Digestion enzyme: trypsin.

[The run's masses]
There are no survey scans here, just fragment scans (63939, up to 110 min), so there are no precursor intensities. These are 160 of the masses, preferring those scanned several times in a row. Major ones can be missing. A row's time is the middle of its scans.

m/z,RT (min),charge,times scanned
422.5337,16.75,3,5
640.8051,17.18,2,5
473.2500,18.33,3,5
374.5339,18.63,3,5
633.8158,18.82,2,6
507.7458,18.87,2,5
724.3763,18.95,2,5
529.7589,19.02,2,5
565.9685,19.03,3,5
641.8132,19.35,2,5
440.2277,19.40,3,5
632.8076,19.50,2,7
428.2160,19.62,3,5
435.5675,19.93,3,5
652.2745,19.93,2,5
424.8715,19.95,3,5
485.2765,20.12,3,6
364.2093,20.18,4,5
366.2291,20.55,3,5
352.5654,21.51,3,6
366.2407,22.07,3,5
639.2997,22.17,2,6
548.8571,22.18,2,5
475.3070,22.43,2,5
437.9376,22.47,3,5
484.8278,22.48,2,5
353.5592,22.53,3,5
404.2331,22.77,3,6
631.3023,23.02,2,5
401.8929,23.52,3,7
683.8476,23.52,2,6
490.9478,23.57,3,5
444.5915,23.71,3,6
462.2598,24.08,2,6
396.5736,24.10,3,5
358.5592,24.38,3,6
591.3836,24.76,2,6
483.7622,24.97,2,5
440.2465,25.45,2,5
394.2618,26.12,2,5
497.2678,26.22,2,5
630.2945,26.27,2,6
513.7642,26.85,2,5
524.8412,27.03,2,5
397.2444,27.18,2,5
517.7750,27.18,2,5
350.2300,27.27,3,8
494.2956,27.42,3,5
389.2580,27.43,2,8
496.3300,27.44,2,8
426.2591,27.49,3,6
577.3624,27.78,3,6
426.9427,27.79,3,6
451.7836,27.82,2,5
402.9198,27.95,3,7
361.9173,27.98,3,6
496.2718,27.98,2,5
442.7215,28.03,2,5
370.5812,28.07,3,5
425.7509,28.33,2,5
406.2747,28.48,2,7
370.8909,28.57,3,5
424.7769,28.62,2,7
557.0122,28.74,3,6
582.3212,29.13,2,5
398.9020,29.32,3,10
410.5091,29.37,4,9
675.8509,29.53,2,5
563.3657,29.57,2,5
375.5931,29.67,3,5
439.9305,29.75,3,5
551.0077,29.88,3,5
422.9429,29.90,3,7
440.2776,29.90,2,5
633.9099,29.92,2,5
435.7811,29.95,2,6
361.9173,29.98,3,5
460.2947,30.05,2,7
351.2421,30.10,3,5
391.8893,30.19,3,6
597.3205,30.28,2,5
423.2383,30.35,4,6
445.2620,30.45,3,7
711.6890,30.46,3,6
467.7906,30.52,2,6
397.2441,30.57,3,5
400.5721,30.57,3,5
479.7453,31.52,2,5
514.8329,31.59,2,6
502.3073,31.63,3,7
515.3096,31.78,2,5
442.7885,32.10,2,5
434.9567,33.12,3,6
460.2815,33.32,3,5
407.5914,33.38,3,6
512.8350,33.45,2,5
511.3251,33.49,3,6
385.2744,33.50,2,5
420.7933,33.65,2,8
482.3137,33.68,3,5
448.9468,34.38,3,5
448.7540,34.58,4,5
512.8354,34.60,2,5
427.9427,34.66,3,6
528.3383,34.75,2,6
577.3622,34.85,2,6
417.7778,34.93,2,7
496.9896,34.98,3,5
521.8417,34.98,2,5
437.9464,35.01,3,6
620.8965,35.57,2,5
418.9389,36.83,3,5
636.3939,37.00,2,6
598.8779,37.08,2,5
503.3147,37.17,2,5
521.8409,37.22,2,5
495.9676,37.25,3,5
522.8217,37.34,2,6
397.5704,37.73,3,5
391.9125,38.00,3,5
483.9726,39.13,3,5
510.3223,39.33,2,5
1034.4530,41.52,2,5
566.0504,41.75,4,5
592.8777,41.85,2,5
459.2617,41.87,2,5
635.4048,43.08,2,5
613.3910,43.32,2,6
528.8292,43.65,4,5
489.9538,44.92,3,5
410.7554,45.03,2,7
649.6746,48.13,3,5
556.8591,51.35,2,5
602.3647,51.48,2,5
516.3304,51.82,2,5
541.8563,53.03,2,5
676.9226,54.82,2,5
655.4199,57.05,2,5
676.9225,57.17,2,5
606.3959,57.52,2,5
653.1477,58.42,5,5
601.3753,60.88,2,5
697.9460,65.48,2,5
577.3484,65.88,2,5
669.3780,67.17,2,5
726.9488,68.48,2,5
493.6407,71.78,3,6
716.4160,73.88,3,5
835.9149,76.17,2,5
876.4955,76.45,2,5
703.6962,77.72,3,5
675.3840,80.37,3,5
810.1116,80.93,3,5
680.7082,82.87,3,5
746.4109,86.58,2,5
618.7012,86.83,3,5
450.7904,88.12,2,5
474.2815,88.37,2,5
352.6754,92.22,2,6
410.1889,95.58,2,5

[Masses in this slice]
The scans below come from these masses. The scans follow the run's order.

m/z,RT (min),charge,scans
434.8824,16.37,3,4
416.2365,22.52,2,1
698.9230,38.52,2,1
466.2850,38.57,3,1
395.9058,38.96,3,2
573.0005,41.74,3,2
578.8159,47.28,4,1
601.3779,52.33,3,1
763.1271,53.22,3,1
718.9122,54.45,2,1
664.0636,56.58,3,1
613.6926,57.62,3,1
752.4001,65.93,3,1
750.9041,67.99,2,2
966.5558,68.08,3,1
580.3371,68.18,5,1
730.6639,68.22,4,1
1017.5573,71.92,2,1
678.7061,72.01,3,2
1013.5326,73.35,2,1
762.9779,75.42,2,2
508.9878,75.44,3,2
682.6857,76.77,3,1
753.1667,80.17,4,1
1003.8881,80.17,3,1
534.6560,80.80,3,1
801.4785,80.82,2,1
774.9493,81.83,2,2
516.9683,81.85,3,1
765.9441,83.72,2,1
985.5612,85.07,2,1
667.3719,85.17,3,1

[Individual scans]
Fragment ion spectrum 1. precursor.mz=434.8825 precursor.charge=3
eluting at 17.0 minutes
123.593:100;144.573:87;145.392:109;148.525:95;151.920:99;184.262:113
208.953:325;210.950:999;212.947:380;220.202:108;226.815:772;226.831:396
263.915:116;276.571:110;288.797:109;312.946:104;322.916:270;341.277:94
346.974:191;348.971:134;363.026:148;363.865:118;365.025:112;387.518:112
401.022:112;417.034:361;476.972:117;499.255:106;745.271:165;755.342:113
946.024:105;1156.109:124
Identified fragments: no ion series assigned
Putative IDs: unknown

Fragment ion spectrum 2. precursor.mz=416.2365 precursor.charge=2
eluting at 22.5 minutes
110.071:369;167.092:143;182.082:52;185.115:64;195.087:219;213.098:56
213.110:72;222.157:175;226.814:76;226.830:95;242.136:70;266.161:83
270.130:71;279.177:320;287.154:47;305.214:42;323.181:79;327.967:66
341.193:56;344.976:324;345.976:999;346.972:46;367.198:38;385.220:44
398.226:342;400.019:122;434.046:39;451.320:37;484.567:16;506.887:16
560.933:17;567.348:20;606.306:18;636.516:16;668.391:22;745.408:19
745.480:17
Identified fragments: no ion series assigned
Putative IDs: no confident match

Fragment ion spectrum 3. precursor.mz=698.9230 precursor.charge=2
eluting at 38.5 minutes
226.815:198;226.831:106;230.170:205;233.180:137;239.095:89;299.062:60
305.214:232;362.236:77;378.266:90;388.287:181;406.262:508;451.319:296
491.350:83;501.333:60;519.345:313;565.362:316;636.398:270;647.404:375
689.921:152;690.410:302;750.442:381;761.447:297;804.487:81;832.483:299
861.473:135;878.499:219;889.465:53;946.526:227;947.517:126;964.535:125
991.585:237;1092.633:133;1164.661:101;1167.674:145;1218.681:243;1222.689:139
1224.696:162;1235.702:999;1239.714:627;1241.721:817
Identified fragments:
- 305.214: whole tag
- 378.266: a_1
- 406.262: b_1
- 451.319: y_1
- 491.350: a_2
- 501.333: b_2-H2O
- 519.345: b_2
- 565.362: y_2
- 636.398: y_3
- 647.404: b_3
- 689.921: precursor-H2O^2+
- 690.410: precursor-NH3^2+
- 750.442: y_4
- 761.447: b_4
- 804.487: a_5
- 832.483: b_5
- 861.473: y_5-NH3
- 878.499: y_5
- 946.526: b_6
- 991.585: y_6
Putative IDs:
  (tmtpro)-TIQNANK(tmtpro) (99%)

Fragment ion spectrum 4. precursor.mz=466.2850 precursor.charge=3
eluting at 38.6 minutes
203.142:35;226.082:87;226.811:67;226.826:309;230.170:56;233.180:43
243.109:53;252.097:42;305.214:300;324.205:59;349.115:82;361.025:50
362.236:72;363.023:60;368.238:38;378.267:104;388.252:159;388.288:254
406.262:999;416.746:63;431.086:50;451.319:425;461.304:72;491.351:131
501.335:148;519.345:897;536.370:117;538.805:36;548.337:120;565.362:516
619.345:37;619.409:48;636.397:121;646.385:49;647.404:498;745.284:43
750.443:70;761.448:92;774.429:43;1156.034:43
The same neutral mass as scan 3, in a different charge state and at about the same time. Shared peaks include that scan's b_1, b_2, b_3, b_4, y_1, y_2, y_3 and y_4.
Identified fragments:
- 243.109: internal QN
- 305.214: whole tag
- 378.267: a_1
- 406.262: b_1
- 451.319: y_1
- 491.351: a_2
- 501.335: b_2-H2O
- 519.345: b_2
- 548.337: y_2-NH3
- 565.362: y_2
- 619.409: a_3
- 636.397: y_3
- 647.404: b_3
- 750.443: y_4
- 761.448: b_4
Putative IDs:
  (tmtpro)-TIQNANK(tmtpro) (99%)

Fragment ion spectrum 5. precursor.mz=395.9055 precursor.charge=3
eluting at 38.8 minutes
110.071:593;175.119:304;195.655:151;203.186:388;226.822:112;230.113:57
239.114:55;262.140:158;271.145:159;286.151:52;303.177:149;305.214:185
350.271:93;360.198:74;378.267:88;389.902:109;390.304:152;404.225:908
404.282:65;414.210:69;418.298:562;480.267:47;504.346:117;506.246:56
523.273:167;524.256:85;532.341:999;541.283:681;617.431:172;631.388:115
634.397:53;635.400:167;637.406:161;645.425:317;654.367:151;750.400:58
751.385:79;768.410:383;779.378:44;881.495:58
Identified fragments:
- 110.071: H immonium
- 175.119: y_1
- 230.113: internal TQ
- 239.114: internal HT
- 262.140: y_4-H2O^2+
- 271.145: y_4^2+
- 286.151: y_2-NH3
- 303.177: y_2
- 305.214: whole tag
- 389.902: precursor-H2O^3+
- 390.304: a_1
- 404.225: y_3
- 418.298: b_1
- 504.346: a_2
- 523.273: y_4-H2O
- 524.256: y_4-NH3
- 532.341: b_2
- 541.283: y_4
- 617.431: a_3
- 645.425: b_3
- 654.367: y_5
- 750.400: y_6-H2O
- 751.385: y_6-NH3
- 768.410: y_6
Putative IDs:
  (tmtpro)-INLHTQR (99%)

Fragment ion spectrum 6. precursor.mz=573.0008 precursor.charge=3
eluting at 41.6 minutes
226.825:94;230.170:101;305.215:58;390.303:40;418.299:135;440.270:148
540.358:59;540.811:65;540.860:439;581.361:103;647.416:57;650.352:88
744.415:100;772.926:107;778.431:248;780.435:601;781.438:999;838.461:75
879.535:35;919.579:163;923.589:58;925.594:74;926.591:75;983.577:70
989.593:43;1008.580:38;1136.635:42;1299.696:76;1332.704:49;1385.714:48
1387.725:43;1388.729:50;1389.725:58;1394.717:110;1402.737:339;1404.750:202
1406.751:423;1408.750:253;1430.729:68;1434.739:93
Identified fragments:
- 305.215: whole tag
- 390.303: a_1
- 418.299: b_1
- 440.270: y_5^2+
- 581.361: b_2
- 647.416: y_3-NH3
- 650.352: y_8^2+
- 838.461: b_4
- 879.535: y_5
- 1008.580: y_6
- 1136.635: y_7
- 1299.696: y_8
Putative IDs:
  (tmtpro)-LYQESQGK(tmtpro)R (90%)

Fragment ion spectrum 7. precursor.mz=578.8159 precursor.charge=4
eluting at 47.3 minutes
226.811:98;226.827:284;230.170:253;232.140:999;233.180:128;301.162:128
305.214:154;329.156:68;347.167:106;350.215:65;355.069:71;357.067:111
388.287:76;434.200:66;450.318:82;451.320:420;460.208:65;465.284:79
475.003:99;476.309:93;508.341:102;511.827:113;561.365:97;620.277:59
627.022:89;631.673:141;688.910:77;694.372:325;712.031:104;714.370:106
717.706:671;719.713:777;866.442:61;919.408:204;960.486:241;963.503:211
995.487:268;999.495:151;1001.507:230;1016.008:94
Identified fragments:
- 232.140: y_2
- 305.214: whole tag
- 329.156: y_3-H2O
- 347.167: y_3
- 434.200: y_4
- 460.208: y_8^2+
- 465.284: b_7^3+
- 476.309: b_3^2+
- 511.827: b_4^2+
- 620.277: y_5
- 627.022: b_11^3+
- 631.673: y_14^3+
- 688.910: b_7-NH3^2+
- 694.372: b_13^3+
- 919.408: y_8
Putative IDs:
  (tmtpro)-DK(tmtpro)VASQRPAMWSN(deam)GR (99%)

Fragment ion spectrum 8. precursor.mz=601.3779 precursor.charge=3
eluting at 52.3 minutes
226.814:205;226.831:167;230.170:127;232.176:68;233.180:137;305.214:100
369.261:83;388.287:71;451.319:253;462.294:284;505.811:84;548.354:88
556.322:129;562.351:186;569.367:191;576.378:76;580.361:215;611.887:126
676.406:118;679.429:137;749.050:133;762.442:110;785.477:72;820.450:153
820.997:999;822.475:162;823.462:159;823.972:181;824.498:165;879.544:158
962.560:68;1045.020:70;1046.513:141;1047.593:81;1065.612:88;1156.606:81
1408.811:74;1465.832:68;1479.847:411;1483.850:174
Identified fragments:
- 305.214: whole tag
- 369.261: b_1^2+
- 451.319: y_1
- 462.294: b_3^2+
- 505.811: b_4^2+
- 562.351: b_5^2+
- 580.361: y_2
- 611.887: b_6^2+
- 676.406: b_7^2+
- 679.429: y_3
- 879.544: y_5
- 1047.593: y_7-H2O
- 1065.612: y_7
Putative IDs:
  (tmtpro)-K(tmtpro)ADSLVEK(tmtpro) (99%)

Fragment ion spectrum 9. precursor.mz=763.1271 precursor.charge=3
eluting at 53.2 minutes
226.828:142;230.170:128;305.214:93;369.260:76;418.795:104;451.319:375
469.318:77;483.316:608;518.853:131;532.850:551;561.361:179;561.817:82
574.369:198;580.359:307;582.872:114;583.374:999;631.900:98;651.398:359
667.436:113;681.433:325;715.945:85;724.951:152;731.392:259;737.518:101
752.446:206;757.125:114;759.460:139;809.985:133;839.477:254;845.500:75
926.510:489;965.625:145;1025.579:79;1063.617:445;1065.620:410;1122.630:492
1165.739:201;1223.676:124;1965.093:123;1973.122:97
Identified fragments:
- 305.214: whole tag
- 369.260: b_1^2+
- 418.795: b_2^2+
- 451.319: y_1
- 483.316: b_3^2+
- 532.850: b_4^2+
- 561.817: y_8^2+
- 574.369: b_5-H2O^2+
- 580.359: y_2
- 583.374: b_5^2+
- 631.900: b_6^2+
- 651.398: y_3
- 681.433: b_7^2+
- 715.945: b_8-H2O^2+
- 724.951: b_8^2+
- 737.518: b_1
- 752.446: y_4
- 757.125: precursor-H2O^3+
- 759.460: b_9-H2O^2+
- 809.985: b_10-H2O^2+
- 839.477: y_5
- 845.500: b_11-H2O^2+
- 926.510: y_6
- 965.625: b_3
- 1025.579: y_7
- 1122.630: y_8
- 1165.739: b_5
- 1223.676: y_9
Putative IDs:
  (tmtpro)-K(tmtpro)VEVTPVSSTAEK(tmtpro) (99%)

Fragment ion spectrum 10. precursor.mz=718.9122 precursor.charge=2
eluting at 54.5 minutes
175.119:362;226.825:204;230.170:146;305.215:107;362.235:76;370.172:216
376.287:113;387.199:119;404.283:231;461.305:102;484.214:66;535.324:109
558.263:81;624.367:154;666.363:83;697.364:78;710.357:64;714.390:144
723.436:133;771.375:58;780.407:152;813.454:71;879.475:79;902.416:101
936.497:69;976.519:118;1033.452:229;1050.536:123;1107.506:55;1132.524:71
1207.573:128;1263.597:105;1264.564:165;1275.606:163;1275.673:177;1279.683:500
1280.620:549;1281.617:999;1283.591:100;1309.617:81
Identified fragments:
- 175.119: y_1
- 305.215: whole tag
- 362.235: b_1
- 461.305: b_2
- 624.367: b_3
- 697.364: y_7-NH3
- 714.390: y_7
- 723.436: b_4
- 813.454: y_8
- 976.519: y_9
Putative IDs:
  (tmtpro)-GVYVGPNASLR (99%)
Further peaks fit a co-eluting peptide: (tmtpro)-VMMNVGNPDR (2+, m/z 718.87): y_3 387.199, b_2 535.324, y_5 558.263, b_3 666.363, y_7 771.375, b_4 780.407, b_5 879.475, y_8 902.416, b_6 936.497, y_9 1033.452, b_7 1050.536

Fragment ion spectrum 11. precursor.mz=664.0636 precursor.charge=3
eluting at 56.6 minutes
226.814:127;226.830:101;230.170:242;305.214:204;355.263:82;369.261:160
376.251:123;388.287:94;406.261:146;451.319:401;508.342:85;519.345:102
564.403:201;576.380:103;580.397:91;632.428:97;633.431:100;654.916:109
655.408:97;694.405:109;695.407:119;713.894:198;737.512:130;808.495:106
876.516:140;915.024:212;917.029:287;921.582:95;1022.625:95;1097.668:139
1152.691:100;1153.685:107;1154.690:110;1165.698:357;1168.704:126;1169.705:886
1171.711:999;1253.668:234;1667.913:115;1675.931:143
Identified fragments:
- 305.214: whole tag
- 369.261: b_1^2+
- 451.319: y_1
- 564.403: y_2
- 713.894: b_7^2+
- 737.512: b_1
- 1253.668: y_8
Putative IDs:
  (tmtpro)-K(tmtpro)PSEFNDIK(tmtpro) (90%)

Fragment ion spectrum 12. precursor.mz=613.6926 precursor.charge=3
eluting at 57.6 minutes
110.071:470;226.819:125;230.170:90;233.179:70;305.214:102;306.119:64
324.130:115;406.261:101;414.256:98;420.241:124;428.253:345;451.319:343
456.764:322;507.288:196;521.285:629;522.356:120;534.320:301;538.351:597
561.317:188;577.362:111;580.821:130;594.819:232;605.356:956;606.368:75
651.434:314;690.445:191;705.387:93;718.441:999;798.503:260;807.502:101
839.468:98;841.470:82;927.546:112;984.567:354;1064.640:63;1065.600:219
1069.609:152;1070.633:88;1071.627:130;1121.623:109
Identified fragments:
- 110.071: H immonium
- 305.214: whole tag
- 306.119: internal HGE-H2O
- 324.130: internal HGE
- 406.261: b_1
- 428.253: b_5^2+
- 451.319: y_1
- 456.764: b_6^2+
- 521.285: b_7^2+
- 534.320: b_2
- 538.351: y_2
- 561.317: y_7^2+
- 577.362: a_3
- 594.819: b_8^2+
- 605.356: b_3
- 651.434: y_3
- 690.445: a_4
- 718.441: b_4
- 798.503: y_4
- 927.546: y_5
- 984.567: y_6
- 1121.623: y_7
Putative IDs:
  (tmtpro)-TQAIHGEFLSK(tmtpro) (99%)

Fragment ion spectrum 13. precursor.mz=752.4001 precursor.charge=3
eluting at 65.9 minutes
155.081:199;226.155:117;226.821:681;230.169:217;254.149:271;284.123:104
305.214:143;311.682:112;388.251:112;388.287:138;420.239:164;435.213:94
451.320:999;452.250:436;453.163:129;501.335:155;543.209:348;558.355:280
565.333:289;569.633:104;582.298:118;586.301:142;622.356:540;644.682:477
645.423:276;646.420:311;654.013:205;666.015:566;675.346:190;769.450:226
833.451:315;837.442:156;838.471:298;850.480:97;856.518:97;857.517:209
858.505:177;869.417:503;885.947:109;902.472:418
Identified fragments: no ion series assigned
Putative IDs: no reliable match

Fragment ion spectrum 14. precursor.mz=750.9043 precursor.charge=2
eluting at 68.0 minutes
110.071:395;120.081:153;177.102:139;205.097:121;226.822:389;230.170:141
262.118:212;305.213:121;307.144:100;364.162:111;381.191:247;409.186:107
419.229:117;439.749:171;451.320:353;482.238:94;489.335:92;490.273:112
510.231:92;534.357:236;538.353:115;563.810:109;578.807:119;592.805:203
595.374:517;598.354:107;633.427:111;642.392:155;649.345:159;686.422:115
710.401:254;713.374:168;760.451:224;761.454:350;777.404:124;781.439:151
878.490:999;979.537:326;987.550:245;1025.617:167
Identified fragments:
- 120.081: F immonium
- 177.102: a_2
- 205.097: b_2
- 262.118: b_3
- 305.213: whole tag
- 381.191: a_4
- 409.186: b_4
- 419.229: internal GFIT
- 439.749: y_6^2+
- 451.320: y_1
- 490.273: y_7^2+
- 538.353: y_2
- 595.374: y_3
- 710.401: y_4
- 781.439: y_5
- 878.490: y_6
- 979.537: y_7
Putative IDs:
  GFGFITPADGSK(tmtpro) (99%)

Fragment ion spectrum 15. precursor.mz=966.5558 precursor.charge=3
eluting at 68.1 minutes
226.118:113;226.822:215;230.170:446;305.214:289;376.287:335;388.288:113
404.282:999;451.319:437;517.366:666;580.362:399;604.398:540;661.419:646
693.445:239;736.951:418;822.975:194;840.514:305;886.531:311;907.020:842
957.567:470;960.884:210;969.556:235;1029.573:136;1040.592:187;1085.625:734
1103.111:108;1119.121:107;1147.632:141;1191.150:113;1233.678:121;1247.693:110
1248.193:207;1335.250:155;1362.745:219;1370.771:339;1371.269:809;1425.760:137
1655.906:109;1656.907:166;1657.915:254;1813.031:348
Identified fragments:
- 226.118: internal PQ
- 305.214: whole tag
- 376.287: a_1
- 404.282: b_1
- 451.319: y_1
- 517.366: b_2
- 580.362: y_2
- 604.398: b_3
- 661.419: b_4
- 693.445: y_3
- 736.951: y_7^2+
- 822.975: y_9^2+
- 840.514: y_4
- 886.531: b_6
- 907.020: y_11^2+
- 957.567: b_7
- 960.884: precursor-NH3^3+
- 969.556: y_5
- 1029.573: b_15^2+
- 1040.592: y_6
- 1085.625: b_8
- 1103.111: b_16^2+
- 1119.121: y_15^2+
- 1147.632: y_16^2+
- 1191.150: y_17^2+
- 1247.693: y_18^2+
- 1248.193: y_18^2+ M+1
- 1425.760: b_12
- 1813.031: y_11
Putative IDs:
  (tmtpro)-VLSGPQAQPAGDK(tmtpro)AEFIEK(tmtpro) (99%)

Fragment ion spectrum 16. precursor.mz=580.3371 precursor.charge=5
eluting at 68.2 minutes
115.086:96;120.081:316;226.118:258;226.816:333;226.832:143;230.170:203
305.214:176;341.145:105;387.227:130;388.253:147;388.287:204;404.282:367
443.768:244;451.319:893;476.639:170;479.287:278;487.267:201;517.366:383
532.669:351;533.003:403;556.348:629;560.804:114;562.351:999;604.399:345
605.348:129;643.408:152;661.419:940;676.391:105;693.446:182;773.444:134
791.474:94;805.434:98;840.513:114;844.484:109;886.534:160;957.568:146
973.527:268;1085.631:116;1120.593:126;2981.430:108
Same neutral mass as scan 15, in a different charge state and at about the same time. Shared peaks include that scan's b_3, b_4, b_6, b_7, b_8, y_1, y_3 and y_4.
Identified fragments:
- 120.081: F immonium
- 226.118: internal PQ
- 305.214: whole tag
- 341.145: internal PAGD
- 404.282: b_1
- 451.319: y_1
- 517.366: b_2
- 562.351: y_2-H2O
- 604.399: b_3
- 643.408: b_4-H2O
- 661.419: b_4
- 676.391: internal AGDK(tmtpro)
- 693.446: y_3
- 773.444: internal PAGDK(tmtpro)
- 840.513: y_4
- 844.484: internal PAGDK(tmtpro)A
- 886.534: b_6
- 957.568: b_7
- 1085.631: b_8
Putative IDs:
  (tmtpro)-VLSGPQAQPAGDK(tmtpro)AEFIEK(tmtpro) (99%)

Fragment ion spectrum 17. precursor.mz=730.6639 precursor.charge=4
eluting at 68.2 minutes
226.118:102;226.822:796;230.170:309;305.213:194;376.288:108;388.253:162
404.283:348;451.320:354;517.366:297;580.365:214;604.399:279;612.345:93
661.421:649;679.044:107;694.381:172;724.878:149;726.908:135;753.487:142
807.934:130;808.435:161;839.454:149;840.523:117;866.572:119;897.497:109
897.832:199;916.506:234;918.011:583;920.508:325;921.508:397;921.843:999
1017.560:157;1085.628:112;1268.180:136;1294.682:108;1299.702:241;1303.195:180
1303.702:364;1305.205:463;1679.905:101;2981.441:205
Relative to scan 16, this peptide measures about 21.98 Da heavier. Shared peaks include that scan's b_1, b_2, b_3, b_4, b_8, y_1 and y_4.
Identified fragments:
- 226.118: internal PAG
- 305.213: whole tag
- 376.288: a_1
- 404.283: b_1
- 451.320: y_1
- 517.366: b_2
- 580.365: y_2
- 604.399: b_3
- 612.345: y_11^3+
- 661.421: b_4
- 839.454: y_18^3+
- 840.523: y_4
- 918.011: y_11^2+
- 1017.560: y_13^2+
- 1085.628: b_8
Putative IDs:
  (tmtpro)-VLSGPQAQPAGDK(tmtpro)AEFIEK(tmtpro) + a sodium ion in place of a proton (+21.982 Da) (site open) (90%)

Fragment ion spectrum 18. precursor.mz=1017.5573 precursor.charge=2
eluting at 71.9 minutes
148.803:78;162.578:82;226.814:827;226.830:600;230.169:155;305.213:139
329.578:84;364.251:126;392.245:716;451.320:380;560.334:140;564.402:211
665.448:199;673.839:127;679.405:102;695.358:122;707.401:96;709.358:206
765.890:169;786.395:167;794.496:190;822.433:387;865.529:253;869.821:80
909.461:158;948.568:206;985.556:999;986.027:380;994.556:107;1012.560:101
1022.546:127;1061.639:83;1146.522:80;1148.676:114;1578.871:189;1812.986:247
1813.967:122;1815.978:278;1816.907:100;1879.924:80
Identified fragments:
- 305.213: whole tag
- 364.251: a_1
- 392.245: b_1
- 451.320: y_1
- 560.334: b_3
- 564.402: y_2
- 665.448: y_3
- 679.405: a_4
- 707.401: b_4
- 794.496: y_4
- 822.433: b_5
- 865.529: y_5
- 909.461: b_6
- 948.568: y_6-CH4SO
- 985.556: precursor-CH4SO^2+
- 994.556: y_6-H2O
- 1012.560: y_6
- 1022.546: b_7
- 1148.676: y_8-CH4SO
- 1578.871: y_12-CH4SO
Putative IDs:
  (tmtpro)-SPAFDSIM(ox)AETLK(tmtpro) (99%)

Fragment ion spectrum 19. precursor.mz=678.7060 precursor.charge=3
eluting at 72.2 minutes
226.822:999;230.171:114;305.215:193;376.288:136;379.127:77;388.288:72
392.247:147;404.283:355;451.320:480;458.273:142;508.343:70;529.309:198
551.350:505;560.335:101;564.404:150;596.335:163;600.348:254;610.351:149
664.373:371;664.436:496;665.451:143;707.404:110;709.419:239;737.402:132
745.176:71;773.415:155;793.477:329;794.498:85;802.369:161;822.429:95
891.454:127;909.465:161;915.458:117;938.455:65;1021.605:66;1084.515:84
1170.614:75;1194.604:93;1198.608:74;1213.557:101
Same neutral mass as scan 18, in a different charge state and at about the same time. Shared peaks include that scan's b_3, b_4, b_5, b_6, y_1, y_2, y_3 and y_4.
Identified fragments:
- 305.215: whole tag
- 392.247: b_1
- 451.320: y_1
- 560.335: b_3
- 564.404: y_2
- 665.451: y_3
- 707.404: b_4
- 773.415: y_11^2+
- 794.498: y_4
- 822.429: b_5
- 891.454: b_6-H2O
- 909.465: b_6
Putative IDs:
  (tmtpro)-SPAFDSIM(ox)AETLK(tmtpro) (99%)

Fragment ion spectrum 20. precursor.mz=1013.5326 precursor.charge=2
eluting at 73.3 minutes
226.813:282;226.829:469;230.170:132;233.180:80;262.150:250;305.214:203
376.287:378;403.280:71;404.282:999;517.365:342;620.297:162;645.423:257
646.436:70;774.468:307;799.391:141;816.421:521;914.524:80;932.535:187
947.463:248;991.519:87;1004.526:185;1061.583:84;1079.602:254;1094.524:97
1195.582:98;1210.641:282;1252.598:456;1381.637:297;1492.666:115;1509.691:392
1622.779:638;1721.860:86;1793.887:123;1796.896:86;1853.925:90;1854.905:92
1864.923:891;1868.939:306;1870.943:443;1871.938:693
Identified fragments:
- 262.150: y_2
- 305.214: whole tag
- 376.287: a_1
- 404.282: b_1
- 517.365: b_2
- 620.297: y_6
- 645.423: b_3
- 774.468: b_4
- 799.391: y_8-NH3
- 816.421: y_8
- 914.524: b_6-H2O
- 932.535: b_6
- 947.463: y_9
- 1004.526: precursor-H2O^2+
- 1061.583: b_7-H2O
- 1079.602: b_7
- 1094.524: y_10
- 1195.582: y_11
- 1210.641: b_8
- 1252.598: y_12
- 1381.637: y_13
- 1492.666: y_14-NH3
- 1509.691: y_14
- 1622.779: y_15
Putative IDs:
  (tmtpro)-VLQEGTFMPVGATESR (99%)

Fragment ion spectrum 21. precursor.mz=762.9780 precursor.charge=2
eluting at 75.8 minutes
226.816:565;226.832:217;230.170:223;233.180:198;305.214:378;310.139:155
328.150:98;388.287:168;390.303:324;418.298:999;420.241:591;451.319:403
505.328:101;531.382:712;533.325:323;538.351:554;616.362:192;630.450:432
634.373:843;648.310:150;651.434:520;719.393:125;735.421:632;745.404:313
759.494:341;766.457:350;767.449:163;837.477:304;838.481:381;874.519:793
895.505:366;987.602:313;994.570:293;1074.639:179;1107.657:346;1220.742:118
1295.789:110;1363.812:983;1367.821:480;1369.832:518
Identified fragments:
- 305.214: whole tag
- 390.303: a_1
- 418.298: b_1
- 451.319: y_1
- 531.382: b_2
- 538.351: y_2
- 630.450: b_3
- 651.434: y_3
- 759.494: b_4
- 766.457: y_4
- 874.519: b_5
- 895.505: y_5
- 987.602: b_6
- 994.570: y_6
- 1074.639: b_7
- 1107.657: y_7
Putative IDs:
  (tmtpro)-LLVEDISK(tmtpro) (99%)

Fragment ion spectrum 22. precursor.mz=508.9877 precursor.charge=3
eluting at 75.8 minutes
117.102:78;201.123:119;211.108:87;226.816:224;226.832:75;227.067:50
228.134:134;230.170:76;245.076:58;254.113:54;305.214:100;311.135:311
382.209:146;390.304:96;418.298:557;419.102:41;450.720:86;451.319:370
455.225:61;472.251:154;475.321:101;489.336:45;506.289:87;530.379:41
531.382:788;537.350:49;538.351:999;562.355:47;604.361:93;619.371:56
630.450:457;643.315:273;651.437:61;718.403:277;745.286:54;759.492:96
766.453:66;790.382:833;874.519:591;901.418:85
Same neutral mass as scan 21, at another charge and at about the same time. Shared peaks include that scan's b_1, b_2, b_3, b_4, b_5, y_1, y_2 and y_3.
Identified fragments:
- 201.123: internal IS
- 227.067: internal ED-H2O
- 245.076: internal ED
- 305.214: whole tag
- 390.304: a_1
- 418.298: b_1
- 451.319: y_1
- 531.382: b_2
- 538.351: y_2
- 630.450: b_3
- 651.437: y_3
- 759.492: b_4
- 874.519: b_5
Putative IDs:
  (tmtpro)-LLVEDISK(tmtpro) (99%)

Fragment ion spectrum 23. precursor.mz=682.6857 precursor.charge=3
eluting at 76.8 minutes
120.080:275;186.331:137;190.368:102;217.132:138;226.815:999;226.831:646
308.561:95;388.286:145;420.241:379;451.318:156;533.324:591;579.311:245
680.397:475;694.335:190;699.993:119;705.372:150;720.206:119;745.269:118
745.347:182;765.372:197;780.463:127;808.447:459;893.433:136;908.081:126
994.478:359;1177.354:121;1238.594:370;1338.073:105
Identified fragments:
- 120.080: F immonium
- 420.241: b_1
- 533.324: b_2
- 579.311: y_5
- 680.397: b_3
- 694.335: y_6
- 765.372: y_7
- 808.447: b_4
- 893.433: y_8
- 994.478: y_9
- 1238.594: y_11
Putative IDs:
  (tmtpro)-DIFQPFTQADTTTTR (99%)

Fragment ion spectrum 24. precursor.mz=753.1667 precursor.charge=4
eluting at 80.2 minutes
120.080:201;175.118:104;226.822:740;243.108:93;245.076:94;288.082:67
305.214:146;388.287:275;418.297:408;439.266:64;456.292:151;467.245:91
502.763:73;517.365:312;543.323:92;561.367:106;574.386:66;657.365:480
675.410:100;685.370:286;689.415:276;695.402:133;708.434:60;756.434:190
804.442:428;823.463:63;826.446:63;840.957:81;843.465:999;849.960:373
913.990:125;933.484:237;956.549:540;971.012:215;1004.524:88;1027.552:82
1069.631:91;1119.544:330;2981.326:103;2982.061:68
Identified fragments:
- 120.080: F immonium
- 175.118: y_1
- 243.108: internal QN
- 245.076: internal DE
- 288.082: internal GDD
- 305.214: whole tag
- 418.297: b_1
- 439.266: y_4-NH3
- 456.292: y_4
- 517.365: b_2
- 543.323: y_5
- 561.367: internal K(tmtpro)Q
- 574.386: b_3
- 657.365: y_6
- 675.410: internal K(tmtpro)QN
- 689.415: b_4
- 695.402: internal DFK(tmtpro)
- 708.434: internal FK(tmtpro)Q
- 756.434: y_7
- 804.442: b_5
- 823.463: internal DFK(tmtpro)Q
- 826.446: y_8-NH3
- 840.957: b_10-H2O^2+
- 843.465: y_8
- 849.960: b_10^2+
- 913.990: b_11^2+
- 933.484: b_6
- 956.549: y_9
- 971.012: b_12^2+
- 1004.524: b_7
- 1027.552: b_13^2+
- 1069.631: y_10
- 1119.544: b_8
Putative IDs:
  (tmtpro)-IVGDDEADFK(tmtpro)QNLISVNSPIAR (99%)

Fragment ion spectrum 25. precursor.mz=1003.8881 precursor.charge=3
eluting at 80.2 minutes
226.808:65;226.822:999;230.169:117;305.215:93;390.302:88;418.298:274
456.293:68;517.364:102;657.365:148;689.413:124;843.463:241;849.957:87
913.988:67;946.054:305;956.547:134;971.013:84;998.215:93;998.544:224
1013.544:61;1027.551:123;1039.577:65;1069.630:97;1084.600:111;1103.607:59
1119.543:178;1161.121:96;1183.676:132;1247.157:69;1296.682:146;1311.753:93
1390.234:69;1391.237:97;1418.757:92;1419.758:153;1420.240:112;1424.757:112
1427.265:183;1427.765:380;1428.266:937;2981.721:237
The same neutral mass as scan 24, at another charge and at about the same time. Shared peaks include scan 24's b_11^2+, b_12^2+, b_13^2+, y_4, y_6, y_8, y_9 and y_10.
Identified fragments:
- 305.215: whole tag
- 390.302: a_1
- 418.298: b_1
- 456.293: y_4
- 517.364: b_2
- 657.365: y_6
- 689.413: b_4
- 843.463: y_8
- 849.957: b_10^2+
- 913.988: b_11^2+
- 946.054: y_14^2+
- 956.547: y_9
- 971.013: b_12^2+
- 998.215: precursor-NH3^3+
- 998.544: precursor-NH3^3+ M+1
- 1027.551: b_13^2+
- 1069.630: y_10
- 1103.607: y_17^2+
- 1119.543: b_8
- 1161.121: y_18^2+
- 1183.676: y_11
- 1296.682: y_21^2+
Putative IDs:
  (tmtpro)-IVGDDEADFK(tmtpro)QNLISVNSPIAR (99%)

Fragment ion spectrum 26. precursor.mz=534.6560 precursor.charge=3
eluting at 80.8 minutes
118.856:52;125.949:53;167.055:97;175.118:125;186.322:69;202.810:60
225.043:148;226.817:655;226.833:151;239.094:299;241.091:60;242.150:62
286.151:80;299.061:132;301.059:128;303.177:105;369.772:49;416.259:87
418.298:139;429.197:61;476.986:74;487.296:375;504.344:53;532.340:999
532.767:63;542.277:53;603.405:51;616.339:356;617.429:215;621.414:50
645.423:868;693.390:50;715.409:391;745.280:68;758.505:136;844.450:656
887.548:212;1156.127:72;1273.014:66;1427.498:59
Identified fragments:
- 175.118: y_1
- 242.150: internal IQ
- 286.151: y_2-NH3
- 303.177: y_2
- 416.259: y_3
- 418.298: b_1
- 429.197: internal EVEA
- 487.296: y_4
- 504.344: a_2
- 532.340: b_2
- 616.339: y_5
- 617.429: a_3
- 645.423: b_3
- 715.409: y_6
- 758.505: b_4
- 844.450: y_7
- 887.548: b_5
Putative IDs:
  (tmtpro)-LNLIEVEAIQR (99%)

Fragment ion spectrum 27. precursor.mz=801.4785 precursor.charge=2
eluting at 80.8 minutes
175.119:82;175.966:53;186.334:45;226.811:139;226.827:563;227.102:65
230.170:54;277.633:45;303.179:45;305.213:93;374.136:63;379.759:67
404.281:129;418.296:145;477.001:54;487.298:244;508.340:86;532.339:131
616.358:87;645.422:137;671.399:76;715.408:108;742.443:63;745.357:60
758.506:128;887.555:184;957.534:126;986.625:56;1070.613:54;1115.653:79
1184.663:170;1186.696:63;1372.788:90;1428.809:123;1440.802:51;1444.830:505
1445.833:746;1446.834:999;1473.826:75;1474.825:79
Same neutral mass as scan 26, at another charge and at about the same time. The peaks in common include scan 26's b_2, b_3, b_4, b_5, y_1, y_2, y_4 and y_6.
Identified fragments:
- 175.119: y_1
- 303.179: y_2
- 305.213: whole tag
- 418.296: b_1
- 487.298: y_4
- 532.339: b_2
- 645.422: b_3
- 715.408: y_6
- 758.506: b_4
- 887.555: b_5
- 957.534: y_8
- 986.625: b_6
- 1070.613: y_9
- 1115.653: b_7
- 1184.663: y_10
- 1186.696: b_8
Putative IDs:
  (tmtpro)-LNLIEVEAIQR (99%)

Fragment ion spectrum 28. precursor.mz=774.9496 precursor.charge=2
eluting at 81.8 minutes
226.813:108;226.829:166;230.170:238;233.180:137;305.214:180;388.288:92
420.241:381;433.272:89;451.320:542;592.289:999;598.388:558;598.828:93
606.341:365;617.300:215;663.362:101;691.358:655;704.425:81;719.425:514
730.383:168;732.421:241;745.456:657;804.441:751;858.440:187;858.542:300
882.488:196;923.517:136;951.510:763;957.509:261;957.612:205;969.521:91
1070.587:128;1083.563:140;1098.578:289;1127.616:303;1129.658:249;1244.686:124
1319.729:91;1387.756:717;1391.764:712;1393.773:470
Identified fragments:
- 305.214: whole tag
- 420.241: b_1
- 451.320: y_1
- 592.289: b_3
- 598.388: y_2
- 663.362: a_4
- 691.358: b_4
- 745.456: y_3
- 804.441: b_5
- 858.542: y_4
- 923.517: a_6
- 951.510: b_6
- 957.612: y_5
- 1070.587: a_7
- 1098.578: b_7
- 1129.658: y_7
Putative IDs:
  (tmtpro)-DGDVLFFK(tmtpro) (99%)
Further peaks fit a co-eluting peptide: (tmtpro)-TAELYSNLGIVQLAQNER (3+, m/z 775.09): b_3 606.341, y_5 617.300, b_4 719.425, y_6 730.383, y_7 858.440, b_5 882.488, y_8 957.509, b_6 969.521, b_7 1083.563, y_10 1127.616

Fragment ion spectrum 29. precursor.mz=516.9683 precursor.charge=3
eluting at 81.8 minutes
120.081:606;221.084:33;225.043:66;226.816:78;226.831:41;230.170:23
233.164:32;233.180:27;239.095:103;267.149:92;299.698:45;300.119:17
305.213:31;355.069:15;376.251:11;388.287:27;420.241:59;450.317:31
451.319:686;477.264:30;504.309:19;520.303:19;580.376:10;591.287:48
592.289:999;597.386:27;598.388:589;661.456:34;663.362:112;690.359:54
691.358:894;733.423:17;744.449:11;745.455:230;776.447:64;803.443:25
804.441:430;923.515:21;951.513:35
The same neutral mass as scan 28, in a different charge state and at about the same time. Recurring here: scan 28's b_1, b_3, b_4, b_5, b_6, y_1, y_2 and y_3.
Identified fragments:
- 120.081: F immonium
- 299.698: y_2^2+
- 305.213: whole tag
- 420.241: b_1
- 451.319: y_1
- 477.264: b_2
- 580.376: y_2-H2O
- 592.289: b_3
- 598.388: y_2
- 663.362: a_4
- 691.358: b_4
- 745.455: y_3
- 776.447: a_5
- 804.441: b_5
- 923.515: a_6
- 951.513: b_6
Putative IDs:
  (tmtpro)-DGDVLFFK(tmtpro) (99%)

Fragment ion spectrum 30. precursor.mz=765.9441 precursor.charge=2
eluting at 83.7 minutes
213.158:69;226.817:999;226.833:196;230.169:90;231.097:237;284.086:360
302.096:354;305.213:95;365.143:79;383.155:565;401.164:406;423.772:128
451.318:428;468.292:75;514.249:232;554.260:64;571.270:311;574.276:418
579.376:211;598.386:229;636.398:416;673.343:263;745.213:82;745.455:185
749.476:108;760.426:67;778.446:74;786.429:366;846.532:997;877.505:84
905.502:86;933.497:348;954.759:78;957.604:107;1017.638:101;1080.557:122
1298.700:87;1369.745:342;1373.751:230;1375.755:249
Identified fragments:
- 305.213: whole tag
- 451.318: y_1
- 574.276: b_3
- 598.386: y_2
- 673.343: b_4
- 745.455: y_3
- 786.429: b_5
- 905.502: a_6
- 933.497: b_6
- 957.604: y_5
- 1080.557: b_7
Putative IDs:
  (tmtpro)-D(-h2o)GDVLFFK(tmtpro) (45%)
  (tmtpro)-DGD(-h2o)VLFFK(tmtpro) (45%)
The doubt is over which residue is modified.

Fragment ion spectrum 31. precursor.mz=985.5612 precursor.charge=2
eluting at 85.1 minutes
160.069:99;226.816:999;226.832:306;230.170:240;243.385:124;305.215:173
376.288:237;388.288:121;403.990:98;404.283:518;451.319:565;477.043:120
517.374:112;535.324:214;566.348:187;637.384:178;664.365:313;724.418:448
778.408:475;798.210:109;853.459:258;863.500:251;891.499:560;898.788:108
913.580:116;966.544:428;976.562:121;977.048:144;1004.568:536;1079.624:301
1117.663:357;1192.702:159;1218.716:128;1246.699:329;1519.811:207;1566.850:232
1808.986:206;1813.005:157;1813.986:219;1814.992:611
Identified fragments:
- 305.215: whole tag
- 376.288: a_1
- 404.283: b_1
- 451.319: y_1
- 535.324: b_2
- 566.348: y_2
- 637.384: y_3
- 664.365: b_3
- 724.418: y_4
- 778.408: b_4
- 853.459: y_5
- 863.500: a_5
- 891.499: b_5
- 966.544: y_6
- 976.562: precursor-H2O^2+
- 977.048: precursor-NH3^2+
- 1004.568: b_6
- 1079.624: y_7
- 1117.663: b_7
- 1192.702: y_8
- 1218.716: a_8
- 1246.699: b_8
- 1519.811: b_11
- 1566.850: y_11
Putative IDs:
  (tmtpro)-VMENLLLESADK(tmtpro) (99%)

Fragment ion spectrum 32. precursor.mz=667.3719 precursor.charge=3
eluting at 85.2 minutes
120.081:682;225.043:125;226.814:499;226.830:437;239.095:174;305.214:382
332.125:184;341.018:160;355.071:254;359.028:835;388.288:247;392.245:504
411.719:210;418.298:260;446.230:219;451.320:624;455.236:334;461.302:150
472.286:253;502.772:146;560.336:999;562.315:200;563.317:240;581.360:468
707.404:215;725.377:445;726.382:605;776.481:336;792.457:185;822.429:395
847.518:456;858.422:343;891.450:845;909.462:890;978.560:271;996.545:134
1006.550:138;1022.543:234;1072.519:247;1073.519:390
Against scan 19, the neutral mass is about 34.00 Da lighter. The peaks in common include that scan's b_1, b_3, b_4, b_5, b_6 and y_1.
Identified fragments:
- 120.081: F immonium
- 305.214: whole tag
- 332.125: internal MAE
- 392.245: b_1
- 451.320: y_1
- 461.302: a_2
- 560.336: b_3
- 707.404: b_4
- 776.481: y_4
- 822.429: b_5
- 847.518: y_5
- 891.450: b_6-H2O
- 909.462: b_6
- 978.560: y_6
- 1022.543: b_7
Putative IDs:
  (tmtpro)-SPAFDSIMAET(-h2o)LK(tmtpro) (55%)
  (tmtpro)-SPAFDSIMAE(-h2o)TLK(tmtpro) (35%)
The doubt is over which residue is modified.

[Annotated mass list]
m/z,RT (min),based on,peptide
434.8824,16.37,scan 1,not assigned
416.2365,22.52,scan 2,not assigned
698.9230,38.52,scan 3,(tmtpro)-TIQNANK(tmtpro)
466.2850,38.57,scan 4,(tmtpro)-TIQNANK(tmtpro)
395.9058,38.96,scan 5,(tmtpro)-INLHTQR
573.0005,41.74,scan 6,(tmtpro)-LYQESQGK(tmtpro)R
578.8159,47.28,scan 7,(tmtpro)-DK(tmtpro)VASQRPAMWSN(deam)GR
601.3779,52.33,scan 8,(tmtpro)-K(tmtpro)ADSLVEK(tmtpro)
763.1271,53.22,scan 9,(tmtpro)-K(tmtpro)VEVTPVSSTAEK(tmtpro)
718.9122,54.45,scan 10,(tmtpro)-GVYVGPNASLR
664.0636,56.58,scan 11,(tmtpro)-K(tmtpro)PSEFNDIK(tmtpro)
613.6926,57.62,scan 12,(tmtpro)-TQAIHGEFLSK(tmtpro)
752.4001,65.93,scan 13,not assigned
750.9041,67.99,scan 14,GFGFITPADGSK(tmtpro)
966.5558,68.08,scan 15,(tmtpro)-VLSGPQAQPAGDK(tmtpro)AEFIEK(tmtpro)
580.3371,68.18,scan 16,(tmtpro)-VLSGPQAQPAGDK(tmtpro)AEFIEK(tmtpro)
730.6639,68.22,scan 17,(tmtpro)-VLSGPQAQPAGDK(tmtpro)AEFIEK(tmtpro) with a sodium ion in place of a proton (+21.982 Da); the site is not settled
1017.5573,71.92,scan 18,(tmtpro)-SPAFDSIM(ox)AETLK(tmtpro)
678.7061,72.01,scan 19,(tmtpro)-SPAFDSIM(ox)AETLK(tmtpro)
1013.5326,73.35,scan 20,(tmtpro)-VLQEGTFMPVGATESR
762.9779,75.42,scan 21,(tmtpro)-LLVEDISK(tmtpro)
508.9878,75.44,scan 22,(tmtpro)-LLVEDISK(tmtpro)
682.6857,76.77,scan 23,(tmtpro)-DIFQPFTQADTTTTR
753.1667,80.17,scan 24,(tmtpro)-IVGDDEADFK(tmtpro)QNLISVNSPIAR
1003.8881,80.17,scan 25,(tmtpro)-IVGDDEADFK(tmtpro)QNLISVNSPIAR
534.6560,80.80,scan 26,(tmtpro)-LNLIEVEAIQR
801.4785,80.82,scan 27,(tmtpro)-LNLIEVEAIQR
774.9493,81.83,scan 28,(tmtpro)-DGDVLFFK(tmtpro)
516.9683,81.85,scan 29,(tmtpro)-DGDVLFFK(tmtpro)
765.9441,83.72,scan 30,(tmtpro)-D(-h2o)GDVLFFK(tmtpro) (site uncertain)
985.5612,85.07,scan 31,(tmtpro)-VMENLLLESADK(tmtpro)
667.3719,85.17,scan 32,(tmtpro)-SPAFDSIMAET(-h2o)LK(tmtpro) (site uncertain)